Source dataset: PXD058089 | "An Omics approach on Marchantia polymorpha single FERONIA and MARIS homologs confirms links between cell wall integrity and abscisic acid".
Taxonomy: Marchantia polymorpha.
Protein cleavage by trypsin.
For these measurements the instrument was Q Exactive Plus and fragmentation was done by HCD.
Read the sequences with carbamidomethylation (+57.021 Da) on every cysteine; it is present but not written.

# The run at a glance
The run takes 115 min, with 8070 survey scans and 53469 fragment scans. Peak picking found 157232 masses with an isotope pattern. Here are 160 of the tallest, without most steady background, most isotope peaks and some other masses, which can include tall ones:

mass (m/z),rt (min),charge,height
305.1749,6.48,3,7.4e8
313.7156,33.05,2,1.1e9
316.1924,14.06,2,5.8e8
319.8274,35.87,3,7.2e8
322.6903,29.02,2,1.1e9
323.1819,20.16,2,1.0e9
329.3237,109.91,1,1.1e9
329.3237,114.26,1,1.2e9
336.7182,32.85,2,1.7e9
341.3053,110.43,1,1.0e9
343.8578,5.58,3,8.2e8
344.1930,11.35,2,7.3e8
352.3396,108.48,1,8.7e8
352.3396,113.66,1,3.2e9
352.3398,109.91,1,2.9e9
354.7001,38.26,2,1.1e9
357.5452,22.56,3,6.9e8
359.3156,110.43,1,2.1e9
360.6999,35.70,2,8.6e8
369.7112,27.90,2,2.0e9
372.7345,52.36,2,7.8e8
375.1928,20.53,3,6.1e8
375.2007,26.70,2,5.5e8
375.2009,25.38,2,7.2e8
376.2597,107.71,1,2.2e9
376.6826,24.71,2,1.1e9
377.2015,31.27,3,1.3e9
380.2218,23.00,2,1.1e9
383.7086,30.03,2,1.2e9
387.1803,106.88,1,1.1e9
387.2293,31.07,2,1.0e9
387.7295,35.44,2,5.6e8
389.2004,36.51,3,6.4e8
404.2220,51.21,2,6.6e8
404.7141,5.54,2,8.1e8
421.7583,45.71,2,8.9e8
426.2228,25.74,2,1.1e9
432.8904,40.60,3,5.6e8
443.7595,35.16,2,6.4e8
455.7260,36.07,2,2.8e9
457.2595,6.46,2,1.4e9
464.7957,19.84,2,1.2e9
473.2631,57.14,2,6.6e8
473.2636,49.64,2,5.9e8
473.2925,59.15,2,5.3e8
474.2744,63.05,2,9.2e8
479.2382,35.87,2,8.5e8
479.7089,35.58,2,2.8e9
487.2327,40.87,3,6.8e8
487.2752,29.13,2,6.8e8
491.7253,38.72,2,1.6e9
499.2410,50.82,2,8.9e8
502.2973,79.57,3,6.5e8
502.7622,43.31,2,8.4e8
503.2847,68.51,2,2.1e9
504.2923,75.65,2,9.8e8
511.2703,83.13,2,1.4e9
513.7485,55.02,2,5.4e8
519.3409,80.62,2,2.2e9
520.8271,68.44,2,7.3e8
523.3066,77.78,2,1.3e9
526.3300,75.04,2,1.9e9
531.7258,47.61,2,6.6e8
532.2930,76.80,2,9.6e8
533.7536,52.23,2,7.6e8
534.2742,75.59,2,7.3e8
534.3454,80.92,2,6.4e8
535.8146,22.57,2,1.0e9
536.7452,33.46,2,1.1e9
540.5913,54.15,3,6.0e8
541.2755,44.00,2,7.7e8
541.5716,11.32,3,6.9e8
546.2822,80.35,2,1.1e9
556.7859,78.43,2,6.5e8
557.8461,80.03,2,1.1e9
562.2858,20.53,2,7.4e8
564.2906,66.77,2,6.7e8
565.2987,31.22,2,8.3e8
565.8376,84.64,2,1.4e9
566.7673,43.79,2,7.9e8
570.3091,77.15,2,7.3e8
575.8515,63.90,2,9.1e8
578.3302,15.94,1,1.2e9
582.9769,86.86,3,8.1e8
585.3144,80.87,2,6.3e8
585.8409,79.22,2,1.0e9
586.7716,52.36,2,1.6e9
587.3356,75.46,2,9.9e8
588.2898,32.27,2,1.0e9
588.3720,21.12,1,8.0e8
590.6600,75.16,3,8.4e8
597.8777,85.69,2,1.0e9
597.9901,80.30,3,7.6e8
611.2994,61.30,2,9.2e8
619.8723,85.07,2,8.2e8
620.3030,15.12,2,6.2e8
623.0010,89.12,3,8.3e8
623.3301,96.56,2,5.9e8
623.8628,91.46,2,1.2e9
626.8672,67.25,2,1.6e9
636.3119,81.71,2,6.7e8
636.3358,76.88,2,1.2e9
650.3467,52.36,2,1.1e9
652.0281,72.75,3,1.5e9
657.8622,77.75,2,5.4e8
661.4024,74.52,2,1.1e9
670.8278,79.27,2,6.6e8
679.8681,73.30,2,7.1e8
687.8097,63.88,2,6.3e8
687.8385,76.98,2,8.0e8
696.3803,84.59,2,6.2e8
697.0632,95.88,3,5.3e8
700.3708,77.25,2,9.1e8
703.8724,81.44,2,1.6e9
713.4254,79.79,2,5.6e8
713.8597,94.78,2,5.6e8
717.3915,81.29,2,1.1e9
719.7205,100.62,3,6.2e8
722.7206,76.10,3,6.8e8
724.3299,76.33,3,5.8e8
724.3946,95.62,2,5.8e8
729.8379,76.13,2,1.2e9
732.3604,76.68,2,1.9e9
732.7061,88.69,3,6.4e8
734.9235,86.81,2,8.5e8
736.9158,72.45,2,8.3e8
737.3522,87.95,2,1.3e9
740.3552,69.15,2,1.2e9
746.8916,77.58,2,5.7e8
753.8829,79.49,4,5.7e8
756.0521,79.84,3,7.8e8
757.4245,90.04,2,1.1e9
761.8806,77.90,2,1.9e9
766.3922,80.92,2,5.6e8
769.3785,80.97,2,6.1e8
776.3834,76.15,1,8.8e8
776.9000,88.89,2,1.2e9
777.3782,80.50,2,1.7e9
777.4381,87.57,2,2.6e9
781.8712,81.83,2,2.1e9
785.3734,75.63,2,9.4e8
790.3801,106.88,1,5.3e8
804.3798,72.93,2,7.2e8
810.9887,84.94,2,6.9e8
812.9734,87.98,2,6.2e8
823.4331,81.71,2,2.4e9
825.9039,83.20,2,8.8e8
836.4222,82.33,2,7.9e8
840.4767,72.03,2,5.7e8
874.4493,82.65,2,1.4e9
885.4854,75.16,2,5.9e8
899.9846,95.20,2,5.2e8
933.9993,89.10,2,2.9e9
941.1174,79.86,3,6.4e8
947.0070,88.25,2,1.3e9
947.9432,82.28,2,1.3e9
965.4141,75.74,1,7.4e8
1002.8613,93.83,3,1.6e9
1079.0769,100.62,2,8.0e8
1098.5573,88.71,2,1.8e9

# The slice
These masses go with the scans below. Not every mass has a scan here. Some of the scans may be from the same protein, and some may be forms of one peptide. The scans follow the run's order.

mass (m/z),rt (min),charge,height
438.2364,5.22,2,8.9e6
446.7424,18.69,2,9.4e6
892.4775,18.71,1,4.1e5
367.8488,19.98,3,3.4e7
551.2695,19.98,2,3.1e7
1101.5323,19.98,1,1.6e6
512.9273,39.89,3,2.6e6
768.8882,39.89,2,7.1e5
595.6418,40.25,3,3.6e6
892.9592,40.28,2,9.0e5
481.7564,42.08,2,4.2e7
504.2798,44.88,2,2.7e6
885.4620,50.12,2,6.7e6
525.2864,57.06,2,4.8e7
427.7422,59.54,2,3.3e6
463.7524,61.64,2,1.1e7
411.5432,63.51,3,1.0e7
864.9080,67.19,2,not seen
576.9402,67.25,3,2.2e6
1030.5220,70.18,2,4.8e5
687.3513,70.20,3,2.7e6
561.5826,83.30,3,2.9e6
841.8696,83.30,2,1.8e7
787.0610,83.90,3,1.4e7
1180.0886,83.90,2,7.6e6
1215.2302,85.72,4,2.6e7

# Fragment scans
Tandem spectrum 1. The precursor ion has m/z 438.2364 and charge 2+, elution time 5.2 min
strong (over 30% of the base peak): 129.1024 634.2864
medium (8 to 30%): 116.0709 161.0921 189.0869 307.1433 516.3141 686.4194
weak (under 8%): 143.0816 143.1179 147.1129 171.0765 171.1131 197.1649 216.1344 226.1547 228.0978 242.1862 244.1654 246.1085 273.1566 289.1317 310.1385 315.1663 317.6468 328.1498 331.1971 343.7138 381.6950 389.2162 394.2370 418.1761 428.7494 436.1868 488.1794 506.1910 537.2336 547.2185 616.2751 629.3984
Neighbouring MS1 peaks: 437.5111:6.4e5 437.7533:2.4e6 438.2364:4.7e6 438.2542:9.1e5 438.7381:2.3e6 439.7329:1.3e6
Candidate peptides:
- IKPTECK [99%]
Source protein: Uncharacterized protein (AXG93_3017s1510, A0A176WGM4)
Assigned peaks:
129.1024 y(1)-H2O
147.1129 y(1)
242.1862 b(2)
289.1317 y(2)-H2O
307.1433 y(2)
310.1385 int. PTE-H2O
317.6468 y(5)^2+
328.1498 int. PTE
381.6950 y(6)^2+
418.1761 y(3)-H2O
436.1868 y(3)
488.1794 int. PTEC
537.2336 y(4)
616.2751 y(5)-H2O
634.2864 y(5)
Likely also present: STGLGSKPK, 2+, precursor 437.75. Ions: b(2) 189.0869, y(2) 244.1654, b(3) 246.1085, y(5) 516.3141, y(6) 629.3984, y(7) 686.4194

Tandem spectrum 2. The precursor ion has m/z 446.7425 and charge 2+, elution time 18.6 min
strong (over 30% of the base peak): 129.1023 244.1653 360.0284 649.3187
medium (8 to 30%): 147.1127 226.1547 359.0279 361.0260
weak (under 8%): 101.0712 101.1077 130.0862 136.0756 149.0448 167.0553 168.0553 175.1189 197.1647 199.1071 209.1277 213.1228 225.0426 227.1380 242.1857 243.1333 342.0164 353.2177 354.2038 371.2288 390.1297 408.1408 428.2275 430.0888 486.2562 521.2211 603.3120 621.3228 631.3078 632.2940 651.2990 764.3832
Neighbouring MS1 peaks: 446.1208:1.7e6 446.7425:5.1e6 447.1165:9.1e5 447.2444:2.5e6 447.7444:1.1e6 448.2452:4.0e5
Candidate peptides:
- KLEYDPK [99%]
Source protein: Uncharacterized protein (AXG93_3017s1510, A0A176WGM4)
Assigned peaks:
101.1077 a(1)
129.1023 y(1)-H2O
130.0862 y(1)-NH3
136.0756 immonium Y
147.1127 y(1)
226.1547 y(2)-H2O
227.1380 y(2)-NH3
242.1857 b(2)
243.1333 int. LE
244.1653 y(2)
353.2177 b(3)-H2O
354.2038 b(3)-NH3
371.2288 b(3)
390.1297 int. EYD-H2O
408.1408 int. EYD
521.2211 int. LEYD
621.3228 a(5)
631.3078 b(5)-H2O
632.2940 b(5)-NH3
649.3187 b(5)
651.2990 y(5)
764.3832 y(6)

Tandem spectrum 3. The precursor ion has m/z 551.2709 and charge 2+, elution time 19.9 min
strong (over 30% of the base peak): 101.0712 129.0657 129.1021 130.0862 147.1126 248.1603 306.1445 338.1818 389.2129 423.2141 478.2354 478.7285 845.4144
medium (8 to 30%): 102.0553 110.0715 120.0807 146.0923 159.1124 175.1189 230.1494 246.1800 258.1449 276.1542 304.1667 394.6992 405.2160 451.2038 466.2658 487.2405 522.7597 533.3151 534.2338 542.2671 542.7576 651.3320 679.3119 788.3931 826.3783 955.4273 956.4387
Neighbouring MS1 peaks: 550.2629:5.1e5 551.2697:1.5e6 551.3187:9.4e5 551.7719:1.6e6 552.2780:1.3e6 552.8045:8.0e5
Candidate peptides:
- GAQGHVEFEK [99%]
Source protein: Dirigent protein (AXG93_136s1220, A0A176W504)
Assigned peaks:
101.0712 a(2)
102.0553 immonium E
110.0715 immonium H
120.0807 immonium F
129.0657 b(2)
129.1021 y(1)-H2O
130.0862 y(1)-NH3
147.1126 y(1)
258.1449 y(2)-H2O
276.1542 y(2)
394.6992 y(6)^2+
405.2160 y(3)-H2O
423.2141 y(7)^2+
451.2038 b(5)
478.2354 y(8)-H2O^2+
478.7285 y(8)-NH3^2+
487.2405 y(8)^2+
522.7597 y(9)^2+
542.2671 parent-H2O^2+
542.7576 parent-NH3^2+
651.3320 y(5)
679.3119 b(7)
788.3931 y(6)
826.3783 b(8)
845.4144 y(7)
955.4273 b(9)
956.4387 y(8)-NH3

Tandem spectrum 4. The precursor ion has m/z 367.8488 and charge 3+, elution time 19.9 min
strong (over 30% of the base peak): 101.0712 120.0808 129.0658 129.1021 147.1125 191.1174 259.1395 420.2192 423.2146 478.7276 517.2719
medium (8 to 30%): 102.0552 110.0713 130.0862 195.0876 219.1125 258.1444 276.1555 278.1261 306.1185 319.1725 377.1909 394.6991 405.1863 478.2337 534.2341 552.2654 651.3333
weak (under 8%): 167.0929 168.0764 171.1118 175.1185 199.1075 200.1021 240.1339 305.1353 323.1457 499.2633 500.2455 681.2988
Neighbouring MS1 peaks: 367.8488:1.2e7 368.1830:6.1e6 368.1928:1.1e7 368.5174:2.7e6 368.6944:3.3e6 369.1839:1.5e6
The same neutral mass as scan 3, at another charge and at about the same time. The peaks in common include scan 3's b(2), y(1), y(2), y(5), y(6)^2+ and y(7)^2+.
Candidate peptides:
- GAQGHVEFEK [99%]
Source protein: Dirigent protein (AXG93_136s1220, A0A176W504)
Assigned peaks:
101.0712 a(2)
102.0552 immonium E
110.0713 immonium H
120.0808 immonium F
129.0658 b(2)
129.1021 y(1)-H2O
130.0862 y(1)-NH3
147.1125 y(1)
167.0929 int. GH-CO
195.0876 int. GH
200.1021 int. AQ
258.1444 y(2)-H2O
276.1555 y(2)
323.1457 int. QGH
394.6991 y(6)^2+
405.1863 b(8)-NH3^2+
423.2146 y(7)^2+
478.2337 y(8)-H2O^2+
478.7276 y(8)-NH3^2+
552.2654 y(4)
651.3333 y(5)

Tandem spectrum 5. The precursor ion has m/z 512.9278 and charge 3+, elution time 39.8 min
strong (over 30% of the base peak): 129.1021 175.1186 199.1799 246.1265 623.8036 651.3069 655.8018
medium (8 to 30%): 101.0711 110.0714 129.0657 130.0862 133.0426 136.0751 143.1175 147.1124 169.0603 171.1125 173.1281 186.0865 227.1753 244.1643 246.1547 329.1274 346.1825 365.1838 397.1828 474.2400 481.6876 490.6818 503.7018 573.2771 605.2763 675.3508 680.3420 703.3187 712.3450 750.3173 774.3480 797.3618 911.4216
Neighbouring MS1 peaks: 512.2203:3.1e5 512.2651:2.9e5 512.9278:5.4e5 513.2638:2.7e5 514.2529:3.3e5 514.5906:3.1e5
Candidate peptides:
- ILTSTIDM(ox)RDEAR [95%]
Source protein: DNA/RNA-binding protein Alba-like domain-containing protein (AXG93_1660s1310, A0A176VSQ9)
Assigned peaks:
175.1186 y(1)
199.1799 a(2)
227.1753 b(2)
246.1547 y(2)
365.1838 y(6)-CH4SO^2+
397.1828 y(6)^2+
573.2771 b(10)-NH3^2+
605.2763 y(10)^2+
623.8036 y(11)-CH4SO^2+
655.8018 y(11)^2+
680.3420 y(12)-CH4SO^2+
712.3450 y(12)^2+

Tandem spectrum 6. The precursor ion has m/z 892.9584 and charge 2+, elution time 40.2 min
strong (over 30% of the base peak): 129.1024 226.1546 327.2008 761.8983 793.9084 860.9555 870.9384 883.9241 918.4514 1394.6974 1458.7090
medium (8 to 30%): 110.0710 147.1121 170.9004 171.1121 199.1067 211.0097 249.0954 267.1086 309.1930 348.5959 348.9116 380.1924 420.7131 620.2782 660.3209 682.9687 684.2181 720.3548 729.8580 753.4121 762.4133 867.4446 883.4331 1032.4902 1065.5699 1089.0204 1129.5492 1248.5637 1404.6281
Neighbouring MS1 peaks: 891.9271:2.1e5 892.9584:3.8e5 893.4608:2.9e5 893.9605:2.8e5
Candidate peptides:
- TPKPLSENPTPM(ox)ETVK [90%]
Source protein: Uncharacterized protein (AXG93_3017s1510, A0A176WGM4)
Assigned peaks:
129.1024 y(1)-H2O
147.1121 y(1)
171.1121 a(2)
199.1067 b(2)
226.1546 int. PK
309.1930 b(3)-H2O
327.2008 b(3)
720.3548 y(6)
729.8580 y(13)^2+
753.4121 b(7)
793.9084 y(14)^2+
860.9555 parent-CH4SO^2+
867.4446 b(8)
918.4514 y(8)
1032.4902 y(9)
1248.5637 y(11)
1458.7090 y(13)

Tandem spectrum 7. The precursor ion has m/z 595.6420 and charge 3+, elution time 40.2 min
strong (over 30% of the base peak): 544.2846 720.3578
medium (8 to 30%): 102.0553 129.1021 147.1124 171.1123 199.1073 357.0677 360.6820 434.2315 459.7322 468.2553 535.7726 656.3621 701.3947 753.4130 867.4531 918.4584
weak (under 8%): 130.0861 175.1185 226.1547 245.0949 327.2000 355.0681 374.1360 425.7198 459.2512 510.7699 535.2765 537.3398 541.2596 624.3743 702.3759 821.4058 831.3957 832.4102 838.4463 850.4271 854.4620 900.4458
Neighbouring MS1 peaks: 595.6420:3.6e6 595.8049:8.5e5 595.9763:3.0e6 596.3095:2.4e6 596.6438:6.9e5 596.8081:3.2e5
Same neutral mass as scan 6, in a different charge state and at about the same time. Recurring here: scan 6's b(2), b(3), b(7), b(8), y(1), y(6) and y(8).
Candidate peptides:
- TPKPLSENPTPM(ox)ETVK [99%]
Source protein: Uncharacterized protein (AXG93_3017s1510, A0A176WGM4)
Assigned peaks:
102.0553 immonium E
129.1021 y(1)-H2O
130.0861 y(1)-NH3
147.1124 y(1)
171.1123 a(2)
199.1073 b(2)
226.1547 int. PK
245.0949 int. PM(ox)
327.2000 b(3)
360.6820 y(6)^2+
374.1360 int. PM(ox)E
425.7198 b(8)-NH3^2+
434.2315 b(8)^2+
459.7322 y(8)^2+
537.3398 b(5)
541.2596 int. PLSEN
624.3743 b(6)
656.3621 y(6)-CH4SO
720.3578 y(6)
753.4130 b(7)
821.4058 y(7)
850.4271 b(8)-NH3
854.4620 y(8)-CH4SO
867.4531 b(8)
900.4458 y(8)-H2O
918.4584 y(8)

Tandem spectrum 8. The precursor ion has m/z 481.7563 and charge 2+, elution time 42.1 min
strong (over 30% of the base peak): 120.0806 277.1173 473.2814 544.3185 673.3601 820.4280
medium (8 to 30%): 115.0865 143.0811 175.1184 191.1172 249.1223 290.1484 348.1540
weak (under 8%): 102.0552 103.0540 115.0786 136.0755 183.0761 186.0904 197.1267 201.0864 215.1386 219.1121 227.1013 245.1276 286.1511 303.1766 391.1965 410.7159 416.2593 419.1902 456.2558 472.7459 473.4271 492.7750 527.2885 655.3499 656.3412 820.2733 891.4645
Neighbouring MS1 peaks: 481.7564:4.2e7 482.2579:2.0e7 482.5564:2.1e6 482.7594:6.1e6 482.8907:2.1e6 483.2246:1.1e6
Candidate peptides:
- AAFEAGLQR [99%]
Source protein: Uncharacterized protein (AXG93_3017s1510, A0A176WGM4)
Assigned peaks:
102.0552 immonium E
115.0865 a(2)
120.0806 immonium F
143.0811 b(2)
175.1184 y(1)
183.0761 int. EA-H2O
191.1172 int. AF-CO
201.0864 int. EA
219.1121 int. AF
249.1223 int. FE-CO
277.1173 int. FE
286.1511 y(2)-NH3
290.1484 b(3)
303.1766 y(2)
348.1540 int. AFE
391.1965 a(4)
410.7159 y(7)^2+
416.2593 y(3)
419.1902 b(4)
456.2558 y(4)-NH3
472.7459 parent-H2O^2+
473.2814 y(4)
527.2885 y(5)-NH3
544.3185 y(5)
655.3499 y(6)-H2O
673.3601 y(6)
820.4280 y(7)
891.4645 y(8)

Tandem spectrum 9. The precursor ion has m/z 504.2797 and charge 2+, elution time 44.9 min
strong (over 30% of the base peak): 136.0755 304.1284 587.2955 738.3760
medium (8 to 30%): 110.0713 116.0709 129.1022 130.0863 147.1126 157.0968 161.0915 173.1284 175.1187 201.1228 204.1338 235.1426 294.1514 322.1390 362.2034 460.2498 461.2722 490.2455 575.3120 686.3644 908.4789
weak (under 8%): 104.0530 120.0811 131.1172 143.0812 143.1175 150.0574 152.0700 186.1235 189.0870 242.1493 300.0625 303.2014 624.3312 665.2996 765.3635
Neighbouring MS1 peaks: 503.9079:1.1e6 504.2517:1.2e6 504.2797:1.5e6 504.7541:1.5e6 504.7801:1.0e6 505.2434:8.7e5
Candidate peptides:
- VGIYNVGTGK [99%]
Source protein: NAD(P)-binding domain-containing protein (Mp_1g16010, A0AAF6AQN5)
Assigned peaks:
129.1022 a(2)
130.0863 y(1)-NH3
136.0755 immonium Y
147.1126 y(1)
157.0968 b(2)
186.1235 y(2)-H2O
204.1338 y(2)
362.2034 y(4)
461.2722 y(5)
575.3120 y(6)
738.3760 y(7)
908.4789 y(9)

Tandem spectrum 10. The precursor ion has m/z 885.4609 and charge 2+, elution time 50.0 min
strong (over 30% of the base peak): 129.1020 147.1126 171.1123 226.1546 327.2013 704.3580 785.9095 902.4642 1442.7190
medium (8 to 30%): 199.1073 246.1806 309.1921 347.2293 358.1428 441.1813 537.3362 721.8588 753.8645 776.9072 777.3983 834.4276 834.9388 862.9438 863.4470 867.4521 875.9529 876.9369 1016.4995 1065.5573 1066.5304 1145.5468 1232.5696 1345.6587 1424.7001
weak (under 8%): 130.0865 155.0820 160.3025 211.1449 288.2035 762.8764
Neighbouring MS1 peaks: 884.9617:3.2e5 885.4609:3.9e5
Candidate peptides:
- TPKPLSENPTPMETVK at M+1 [99%]
Source protein: Uncharacterized protein (AXG93_3017s1510, A0A176WGM4)
Assigned peaks:
129.1020 y(1)-H2O
130.0865 y(1)-NH3
147.1126 y(1)
171.1123 a(2)
199.1073 b(2)
211.1449 int. PL
226.1546 int. PK
246.1806 y(2)
309.1921 b(3)-H2O
327.2013 b(3)
347.2293 y(3)
358.1428 int. PME
537.3362 b(5)
704.3580 y(6)
721.8588 y(13)^2+
753.8645 b(14)-NH3^2+
776.9072 y(14)-H2O^2+
777.3983 y(14)-NH3^2+
785.9095 y(14)^2+
834.4276 y(15)^2+
867.4521 b(8)
875.9529 parent-H2O^2+
902.4642 y(8)
1016.4995 y(9)
1065.5573 b(10)
1145.5468 y(10)
1232.5696 y(11)
1345.6587 y(12)
1424.7001 y(13)-H2O
1442.7190 y(13)

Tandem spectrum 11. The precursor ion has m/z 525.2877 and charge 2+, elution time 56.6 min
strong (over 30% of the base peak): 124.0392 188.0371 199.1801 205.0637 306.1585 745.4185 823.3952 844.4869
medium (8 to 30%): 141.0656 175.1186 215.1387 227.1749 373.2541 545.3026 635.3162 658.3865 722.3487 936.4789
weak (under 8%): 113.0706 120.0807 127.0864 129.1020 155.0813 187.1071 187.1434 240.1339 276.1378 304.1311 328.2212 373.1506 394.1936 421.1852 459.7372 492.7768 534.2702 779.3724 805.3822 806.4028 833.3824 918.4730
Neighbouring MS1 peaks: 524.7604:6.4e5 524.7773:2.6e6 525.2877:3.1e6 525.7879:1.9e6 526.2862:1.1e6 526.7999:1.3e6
Candidate peptides:
- ILTSTIDMR [99%]
Source protein: DNA/RNA-binding protein Alba-like domain-containing protein (AXG93_1660s1310, A0A176VSQ9)
Assigned peaks:
175.1186 y(1)
187.1434 int. LT-CO
199.1801 a(2)
215.1387 int. LT
227.1749 b(2)
306.1585 y(2)
328.2212 b(3)
421.1852 y(3)
459.7372 y(8)-H2O^2+
534.2702 y(4)
635.3162 y(5)
722.3487 y(6)
805.3822 y(7)-H2O
823.3952 y(7)
918.4730 y(8)-H2O
936.4789 y(8)
Likely also present: GM(ox)VSIGDVVR, 2+, precursor 524.78. Ions: b(2) 205.0637, b(3) 304.1311, y(3) 373.2541, y(5) 545.3026, y(6) 658.3865, y(7) 745.4185, y(8) 844.4869

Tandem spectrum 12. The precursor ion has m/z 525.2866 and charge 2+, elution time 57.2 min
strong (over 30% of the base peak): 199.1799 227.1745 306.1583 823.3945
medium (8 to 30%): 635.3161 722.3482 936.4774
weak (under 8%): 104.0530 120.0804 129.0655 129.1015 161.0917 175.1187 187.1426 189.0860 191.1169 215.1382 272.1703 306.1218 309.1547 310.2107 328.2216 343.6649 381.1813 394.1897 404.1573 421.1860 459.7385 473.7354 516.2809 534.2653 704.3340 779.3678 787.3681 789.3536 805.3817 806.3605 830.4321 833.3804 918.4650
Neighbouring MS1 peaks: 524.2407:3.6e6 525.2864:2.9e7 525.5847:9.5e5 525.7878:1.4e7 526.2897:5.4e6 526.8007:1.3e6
The same precursor as scan 11. Shared peaks include scan 11's y(1), y(2), y(3), y(4), y(5), y(6), y(7) and y(8).
Candidate peptides:
- ILTSTIDMR [99%]
Source protein: DNA/RNA-binding protein Alba-like domain-containing protein (AXG93_1660s1310, A0A176VSQ9)
Assigned peaks:
104.0530 immonium M
161.0917 int. TS-CO
175.1187 y(1)
187.1426 int. LT-CO
189.0860 int. TS
199.1799 a(2)
215.1382 int. LT
227.1745 b(2)
306.1583 y(2)
309.1547 y(5)-H2O^2+
310.2107 b(3)-H2O
328.2216 b(3)
404.1573 y(3)-NH3
421.1860 y(3)
459.7385 y(8)-H2O^2+
516.2809 parent-H2O^2+
534.2653 y(4)
635.3161 y(5)
704.3340 y(6)-H2O
722.3482 y(6)
805.3817 y(7)-H2O
806.3605 y(7)-NH3
823.3945 y(7)
918.4650 y(8)-H2O
936.4774 y(8)

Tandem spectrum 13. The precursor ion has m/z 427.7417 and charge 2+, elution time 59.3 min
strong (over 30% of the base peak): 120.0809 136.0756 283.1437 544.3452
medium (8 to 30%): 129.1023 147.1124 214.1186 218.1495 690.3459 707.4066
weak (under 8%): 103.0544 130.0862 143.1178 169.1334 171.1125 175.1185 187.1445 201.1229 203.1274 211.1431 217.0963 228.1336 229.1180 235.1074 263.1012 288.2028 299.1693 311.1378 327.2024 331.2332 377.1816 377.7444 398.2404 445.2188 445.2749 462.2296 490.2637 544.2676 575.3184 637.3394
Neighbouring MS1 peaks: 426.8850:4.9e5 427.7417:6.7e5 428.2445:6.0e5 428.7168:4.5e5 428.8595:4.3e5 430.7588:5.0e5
Candidate peptides:
- FYVNLAK [99%]
Source protein: DNA/RNA-binding protein Alba-like domain-containing protein (AXG93_1660s1310, A0A176VSQ9)
Assigned peaks:
120.0809 immonium F
129.1023 y(1)-H2O
130.0862 y(1)-NH3
136.0756 immonium Y
147.1124 y(1)
201.1229 y(2)-NH3
214.1186 int. VN
218.1495 y(2)
228.1336 int. NL
283.1437 a(2)
299.1693 int. NLA
311.1378 b(2)
327.2024 int. VNL
331.2332 y(3)
377.1816 int. YVN
398.2404 int. VNLA
445.2749 y(4)
490.2637 int. YVNL
544.3452 y(5)
637.3394 b(5)
707.4066 y(6)

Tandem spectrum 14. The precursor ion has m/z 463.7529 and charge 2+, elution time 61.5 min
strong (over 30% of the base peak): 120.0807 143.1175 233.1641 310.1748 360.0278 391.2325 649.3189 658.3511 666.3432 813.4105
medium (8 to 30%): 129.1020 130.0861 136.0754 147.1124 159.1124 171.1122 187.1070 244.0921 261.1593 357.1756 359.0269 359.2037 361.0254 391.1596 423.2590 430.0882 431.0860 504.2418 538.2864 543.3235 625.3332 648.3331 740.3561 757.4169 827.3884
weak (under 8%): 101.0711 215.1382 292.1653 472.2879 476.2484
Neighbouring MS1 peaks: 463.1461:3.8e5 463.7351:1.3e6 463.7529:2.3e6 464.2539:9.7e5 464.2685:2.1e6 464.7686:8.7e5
Candidate peptides:
- LFQDIYK [99%]
Source protein: Uncharacterized protein (AXG93_3017s1510, A0A176WGM4)
Assigned peaks:
101.0711 immonium Q
120.0807 immonium F
129.1020 y(1)-H2O
130.0861 y(1)-NH3
136.0754 immonium Y
147.1124 y(1)
233.1641 a(2)
244.0921 int. QD
261.1593 b(2)
292.1653 y(2)-H2O
310.1748 y(2)
357.1756 int. QDI
391.1596 int. FQD
423.2590 y(3)
476.2484 a(4)
504.2418 b(4)
538.2864 y(4)
648.3331 y(5)-H2O
649.3189 y(5)-NH3
666.3432 y(5)
813.4105 y(6)
Likely also present: GIVDALSPR, 2+, precursor 464.27. Ions: b(2) 171.1122, y(3) 359.2037, y(4) 472.2879, y(5) 543.3235, y(6) 658.3511, y(7) 757.4169

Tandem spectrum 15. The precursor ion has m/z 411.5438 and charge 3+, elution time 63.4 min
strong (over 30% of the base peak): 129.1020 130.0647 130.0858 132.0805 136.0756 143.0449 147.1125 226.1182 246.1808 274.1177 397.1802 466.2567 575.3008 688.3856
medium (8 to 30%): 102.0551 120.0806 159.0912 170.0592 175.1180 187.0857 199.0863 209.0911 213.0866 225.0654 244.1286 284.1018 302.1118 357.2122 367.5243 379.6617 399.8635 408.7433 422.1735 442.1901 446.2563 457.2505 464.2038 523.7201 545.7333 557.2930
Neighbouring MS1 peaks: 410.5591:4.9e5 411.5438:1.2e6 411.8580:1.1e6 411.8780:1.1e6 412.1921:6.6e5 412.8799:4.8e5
Candidate peptides:
- DWDKLEAEVK [99%]
Source protein: Uncharacterized protein (AXG93_3017s1510, A0A176WGM4)
Assigned peaks:
102.0551 immonium E
129.1020 y(1)-H2O
130.0858 y(1)-NH3
147.1125 y(1)
159.0912 immonium W
244.1286 int. DK
246.1808 y(2)
274.1177 a(2)
284.1018 b(2)-H2O
302.1118 b(2)
357.2122 y(3)-H2O
408.7433 y(7)^2+
446.2563 y(4)
457.2505 y(8)-H2O^2+
466.2567 y(8)^2+
557.2930 y(5)-H2O
575.3008 y(5)
688.3856 y(6)

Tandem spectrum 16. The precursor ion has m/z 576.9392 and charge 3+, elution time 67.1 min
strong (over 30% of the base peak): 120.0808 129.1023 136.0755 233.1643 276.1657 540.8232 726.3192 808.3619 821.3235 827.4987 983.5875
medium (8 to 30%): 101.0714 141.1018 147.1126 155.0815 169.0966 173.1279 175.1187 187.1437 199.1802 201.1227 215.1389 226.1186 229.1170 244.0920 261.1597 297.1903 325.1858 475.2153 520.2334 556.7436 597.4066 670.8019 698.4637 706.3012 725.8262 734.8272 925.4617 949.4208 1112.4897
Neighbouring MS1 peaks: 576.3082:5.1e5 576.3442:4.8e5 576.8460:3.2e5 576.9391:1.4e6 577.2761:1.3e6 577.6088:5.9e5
Compared with scan 14, the neutral mass is about 802.30 Da heavier. The peaks in common include that scan's b(2). Shifted by that mass: scan 14's y(1) to 949.4208 (y(8) here), y(2) to 1112.4897 (y(9) here).
Candidate peptides:
- LFQDIYKDADEDTR [99%]
Source protein: Uncharacterized protein (AXG93_3017s1510, A0A176WGM4)
Assigned peaks:
101.0714 immonium Q
120.0808 immonium F
136.0755 immonium Y
175.1187 y(1)
201.1227 int. DI-CO
229.1170 int. DI
233.1643 a(2)
244.0920 int. QD
261.1597 b(2)
276.1657 y(2)
475.2153 y(8)^2+
520.2334 y(4)
556.7436 y(9)^2+
670.8019 y(11)^2+
706.3012 y(6)
725.8262 y(12)-H2O^2+
726.3192 y(12)-NH3^2+
734.8272 y(12)^2+
808.3619 y(13)^2+
821.3235 y(7)
949.4208 y(8)
1112.4897 y(9)

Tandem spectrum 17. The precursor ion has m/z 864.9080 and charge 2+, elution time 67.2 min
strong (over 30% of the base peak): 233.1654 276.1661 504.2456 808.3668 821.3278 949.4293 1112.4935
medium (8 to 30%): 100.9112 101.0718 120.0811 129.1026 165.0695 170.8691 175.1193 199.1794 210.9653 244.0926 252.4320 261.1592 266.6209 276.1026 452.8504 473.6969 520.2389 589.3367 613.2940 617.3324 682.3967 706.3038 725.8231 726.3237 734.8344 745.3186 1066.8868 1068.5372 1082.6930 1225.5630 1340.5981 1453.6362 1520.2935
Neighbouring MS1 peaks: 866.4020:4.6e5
Same neutral mass as scan 16, at another charge and at about the same time. The peaks in common include scan 16's y(2), y(4), y(6), y(7), y(8), y(9), y(12)^2+ and y(13)^2+.
Candidate peptides:
- LFQDIYKDADEDTR [99%]
Source protein: Uncharacterized protein (AXG93_3017s1510, A0A176WGM4)
Assigned peaks:
101.0718 immonium Q
120.0811 immonium F
175.1193 y(1)
233.1654 a(2)
244.0926 int. QD
261.1592 b(2)
276.1661 y(2)
504.2456 b(4)
520.2389 y(4)
589.3367 a(5)
613.2940 y(10)^2+
617.3324 b(5)
706.3038 y(6)
725.8231 y(12)-H2O^2+
726.3237 y(12)-NH3^2+
734.8344 y(12)^2+
808.3668 y(13)^2+
821.3278 y(7)
949.4293 y(8)
1112.4935 y(9)
1225.5630 y(10)
1340.5981 y(11)
1453.6362 b(12)

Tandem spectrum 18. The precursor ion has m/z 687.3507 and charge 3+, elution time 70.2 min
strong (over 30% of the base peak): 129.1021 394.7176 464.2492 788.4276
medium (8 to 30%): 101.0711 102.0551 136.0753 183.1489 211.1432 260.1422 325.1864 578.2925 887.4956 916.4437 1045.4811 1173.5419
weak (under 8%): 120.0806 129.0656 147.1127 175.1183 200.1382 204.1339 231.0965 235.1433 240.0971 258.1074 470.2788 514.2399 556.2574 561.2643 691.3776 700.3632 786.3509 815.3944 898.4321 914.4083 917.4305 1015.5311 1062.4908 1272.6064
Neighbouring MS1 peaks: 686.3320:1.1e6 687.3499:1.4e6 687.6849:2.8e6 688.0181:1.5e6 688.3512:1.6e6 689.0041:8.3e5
Candidate peptides:
- KMPITEDTEQVPINPYGK [99%]
Source protein: NAD(P)-binding domain-containing protein (Mp_1g16010, A0AAF6AQN5)
Assigned peaks:
101.0711 immonium Q
102.0551 immonium E
129.1021 y(1)-H2O
136.0753 immonium Y
147.1127 y(1)
183.1489 int. PI-CO
204.1339 y(2)
211.1432 int. PI
231.0965 int. TE
240.0971 int. EQ-H2O
258.1074 int. EQ
260.1422 b(2)
325.1864 int. QVP
394.7176 y(7)^2+
464.2492 y(4)
470.2788 b(4)
514.2399 b(9)-H2O^2+
556.2574 int. PITED
561.2643 y(5)-NH3
578.2925 y(5)
691.3776 y(6)
700.3632 b(6)
788.4276 y(7)
815.3944 b(7)
887.4956 y(8)
898.4321 b(8)-H2O
916.4437 b(8)
1045.4811 b(9)
1173.5419 b(10)
1272.6064 b(11)

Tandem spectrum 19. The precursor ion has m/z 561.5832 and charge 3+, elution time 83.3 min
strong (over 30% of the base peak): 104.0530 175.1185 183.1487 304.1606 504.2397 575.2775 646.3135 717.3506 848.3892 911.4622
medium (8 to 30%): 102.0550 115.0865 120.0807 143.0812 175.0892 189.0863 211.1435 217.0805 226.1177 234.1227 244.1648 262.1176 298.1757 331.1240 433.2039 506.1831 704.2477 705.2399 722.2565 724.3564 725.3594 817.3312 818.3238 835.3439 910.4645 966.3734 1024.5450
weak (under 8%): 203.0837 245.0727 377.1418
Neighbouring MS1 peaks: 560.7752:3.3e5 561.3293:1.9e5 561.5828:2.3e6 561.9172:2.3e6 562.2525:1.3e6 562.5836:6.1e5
Candidate peptides:
- SENFDELMAAAAEER [99%]
Source protein: DNA/RNA-binding protein Alba-like domain-containing protein (AXG93_1660s1310, A0A176VSQ9)
Assigned peaks:
102.0550 immonium E
104.0530 immonium M
115.0865 int. AA-CO
120.0807 immonium F
143.0812 int. AA
175.0892 int. MA-CO
175.1185 y(1)
189.0863 a(2)
203.0837 int. MA
217.0805 b(2)
234.1227 int. NF-CO
262.1176 int. NF
304.1606 y(2)
331.1240 b(3)
377.1418 int. NFD
433.2039 y(3)
504.2397 y(4)
506.1831 int. ENFD
575.2775 y(5)
646.3135 y(6)
704.2477 b(6)-H2O
705.2399 b(6)-NH3
717.3506 y(7)
722.2565 b(6)
817.3312 b(7)-H2O
818.3238 b(7)-NH3
835.3439 b(7)
848.3892 y(8)

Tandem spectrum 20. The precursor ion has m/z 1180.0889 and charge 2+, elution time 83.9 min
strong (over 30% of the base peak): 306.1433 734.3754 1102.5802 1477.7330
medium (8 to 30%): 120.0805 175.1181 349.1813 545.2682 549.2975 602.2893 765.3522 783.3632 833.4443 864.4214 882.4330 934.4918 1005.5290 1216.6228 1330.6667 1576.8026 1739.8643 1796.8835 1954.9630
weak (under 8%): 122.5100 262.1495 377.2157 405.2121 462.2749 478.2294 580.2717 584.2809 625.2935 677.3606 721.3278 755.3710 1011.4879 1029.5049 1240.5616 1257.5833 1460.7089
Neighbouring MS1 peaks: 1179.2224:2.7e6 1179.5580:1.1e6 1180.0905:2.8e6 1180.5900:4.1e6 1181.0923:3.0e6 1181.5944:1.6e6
Candidate peptides:
- TGFVGTGYVFNNPATVGQSISSR [99%]
Source protein: Dirigent protein (AXG93_136s1220, A0A176W504)
Assigned peaks:
120.0805 immonium F
175.1181 y(1)
262.1495 y(2)
306.1433 b(3)
349.1813 y(3)
377.2157 a(4)
405.2121 b(4)
545.2682 b(6)-H2O
549.2975 y(5)
602.2893 b(7)-H2O
677.3606 y(6)
734.3754 y(7)
755.3710 a(8)
765.3522 b(8)-H2O
783.3632 b(8)
833.4443 y(8)
864.4214 b(9)-H2O
882.4330 b(9)
934.4918 y(9)
1005.5290 y(10)
1011.4879 b(10)-H2O
1029.5049 b(10)
1102.5802 y(11)
1216.6228 y(12)
1240.5616 b(12)-NH3
1257.5833 b(12)
1330.6667 y(13)
1460.7089 y(14)-NH3
1477.7330 y(14)
1576.8026 y(15)
1739.8643 y(16)
1796.8835 y(17)
1954.9630 y(19)

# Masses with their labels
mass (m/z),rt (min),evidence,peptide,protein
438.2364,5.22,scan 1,IKPTECK,Uncharacterized protein (A0A176WGM4)
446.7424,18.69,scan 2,KLEYDPK,Uncharacterized protein (A0A176WGM4)
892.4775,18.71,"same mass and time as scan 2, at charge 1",KLEYDPK,Uncharacterized protein (A0A176WGM4)
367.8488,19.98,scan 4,GAQGHVEFEK,Dirigent protein (A0A176W504)
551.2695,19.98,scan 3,GAQGHVEFEK,Dirigent protein (A0A176W504)
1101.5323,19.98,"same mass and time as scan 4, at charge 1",GAQGHVEFEK,Dirigent protein (A0A176W504)
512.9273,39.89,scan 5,ILTSTIDM(ox)RDEAR,DNA/RNA-binding protein Alba-like domain-containing protein (A0A176VSQ9)
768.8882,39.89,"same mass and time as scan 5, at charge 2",ILTSTIDM(ox)RDEAR,DNA/RNA-binding protein Alba-like domain-containing protein (A0A176VSQ9)
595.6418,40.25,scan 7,TPKPLSENPTPM(ox)ETVK,Uncharacterized protein (A0A176WGM4)
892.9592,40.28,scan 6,TPKPLSENPTPM(ox)ETVK,Uncharacterized protein (A0A176WGM4)
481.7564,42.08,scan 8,AAFEAGLQR,Uncharacterized protein (A0A176WGM4)
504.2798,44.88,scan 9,VGIYNVGTGK,NAD(P)-binding domain-containing protein (A0AAF6AQN5)
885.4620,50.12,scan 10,TPKPLSENPTPMETVK at M+1,Uncharacterized protein (A0A176WGM4)
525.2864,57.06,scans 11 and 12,ILTSTIDMR,DNA/RNA-binding protein Alba-like domain-containing protein (A0A176VSQ9)
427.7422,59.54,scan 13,FYVNLAK,DNA/RNA-binding protein Alba-like domain-containing protein (A0A176VSQ9)
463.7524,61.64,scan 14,LFQDIYK,Uncharacterized protein (A0A176WGM4)
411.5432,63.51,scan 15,DWDKLEAEVK,Uncharacterized protein (A0A176WGM4)
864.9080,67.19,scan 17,LFQDIYKDADEDTR,Uncharacterized protein (A0A176WGM4)
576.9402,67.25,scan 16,LFQDIYKDADEDTR,Uncharacterized protein (A0A176WGM4)
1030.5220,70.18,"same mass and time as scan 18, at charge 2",KMPITEDTEQVPINPYGK,NAD(P)-binding domain-containing protein (A0AAF6AQN5)
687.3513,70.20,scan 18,KMPITEDTEQVPINPYGK,NAD(P)-binding domain-containing protein (A0AAF6AQN5)
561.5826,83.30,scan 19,SENFDELMAAAAEER,DNA/RNA-binding protein Alba-like domain-containing protein (A0A176VSQ9)
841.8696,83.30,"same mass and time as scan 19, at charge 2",SENFDELMAAAAEER,DNA/RNA-binding protein Alba-like domain-containing protein (A0A176VSQ9)
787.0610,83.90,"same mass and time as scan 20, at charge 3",TGFVGTGYVFNNPATVGQSISSR,Dirigent protein (A0A176W504)
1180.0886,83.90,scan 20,TGFVGTGYVFNNPATVGQSISSR,Dirigent protein (A0A176W504)
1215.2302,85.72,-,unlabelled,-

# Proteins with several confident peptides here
- Scans 1, 2, 6, 7, 8, 10, 14, 15, 16 and 17: 7 peptides of Uncharacterized protein (AXG93_3017s1510, A0A176WGM4). These scans cover residues 91-99, 131-146, 237-243, 265-271, 297-306 and 323-336 of its 378 residues.
- Scans 3, 4 and 20: 2 peptides of Dirigent protein (AXG93_136s1220, A0A176W504). These scans cover residues 48-70 and 141-150 of its 187 residues.
- Scans 5, 11, 12, 13 and 19: 4 peptides of DNA/RNA-binding protein Alba-like domain-containing protein (AXG93_1660s1310, A0A176VSQ9). These scans cover residues 41-47, 86-98 and 114-128 of its 138 residues.
- Scans 9 and 18: 2 peptides of NAD(P)-binding domain-containing protein (Mp_1g16010, A0AAF6AQN5). These scans cover residues 209-226 and 332-341 of its 421 residues.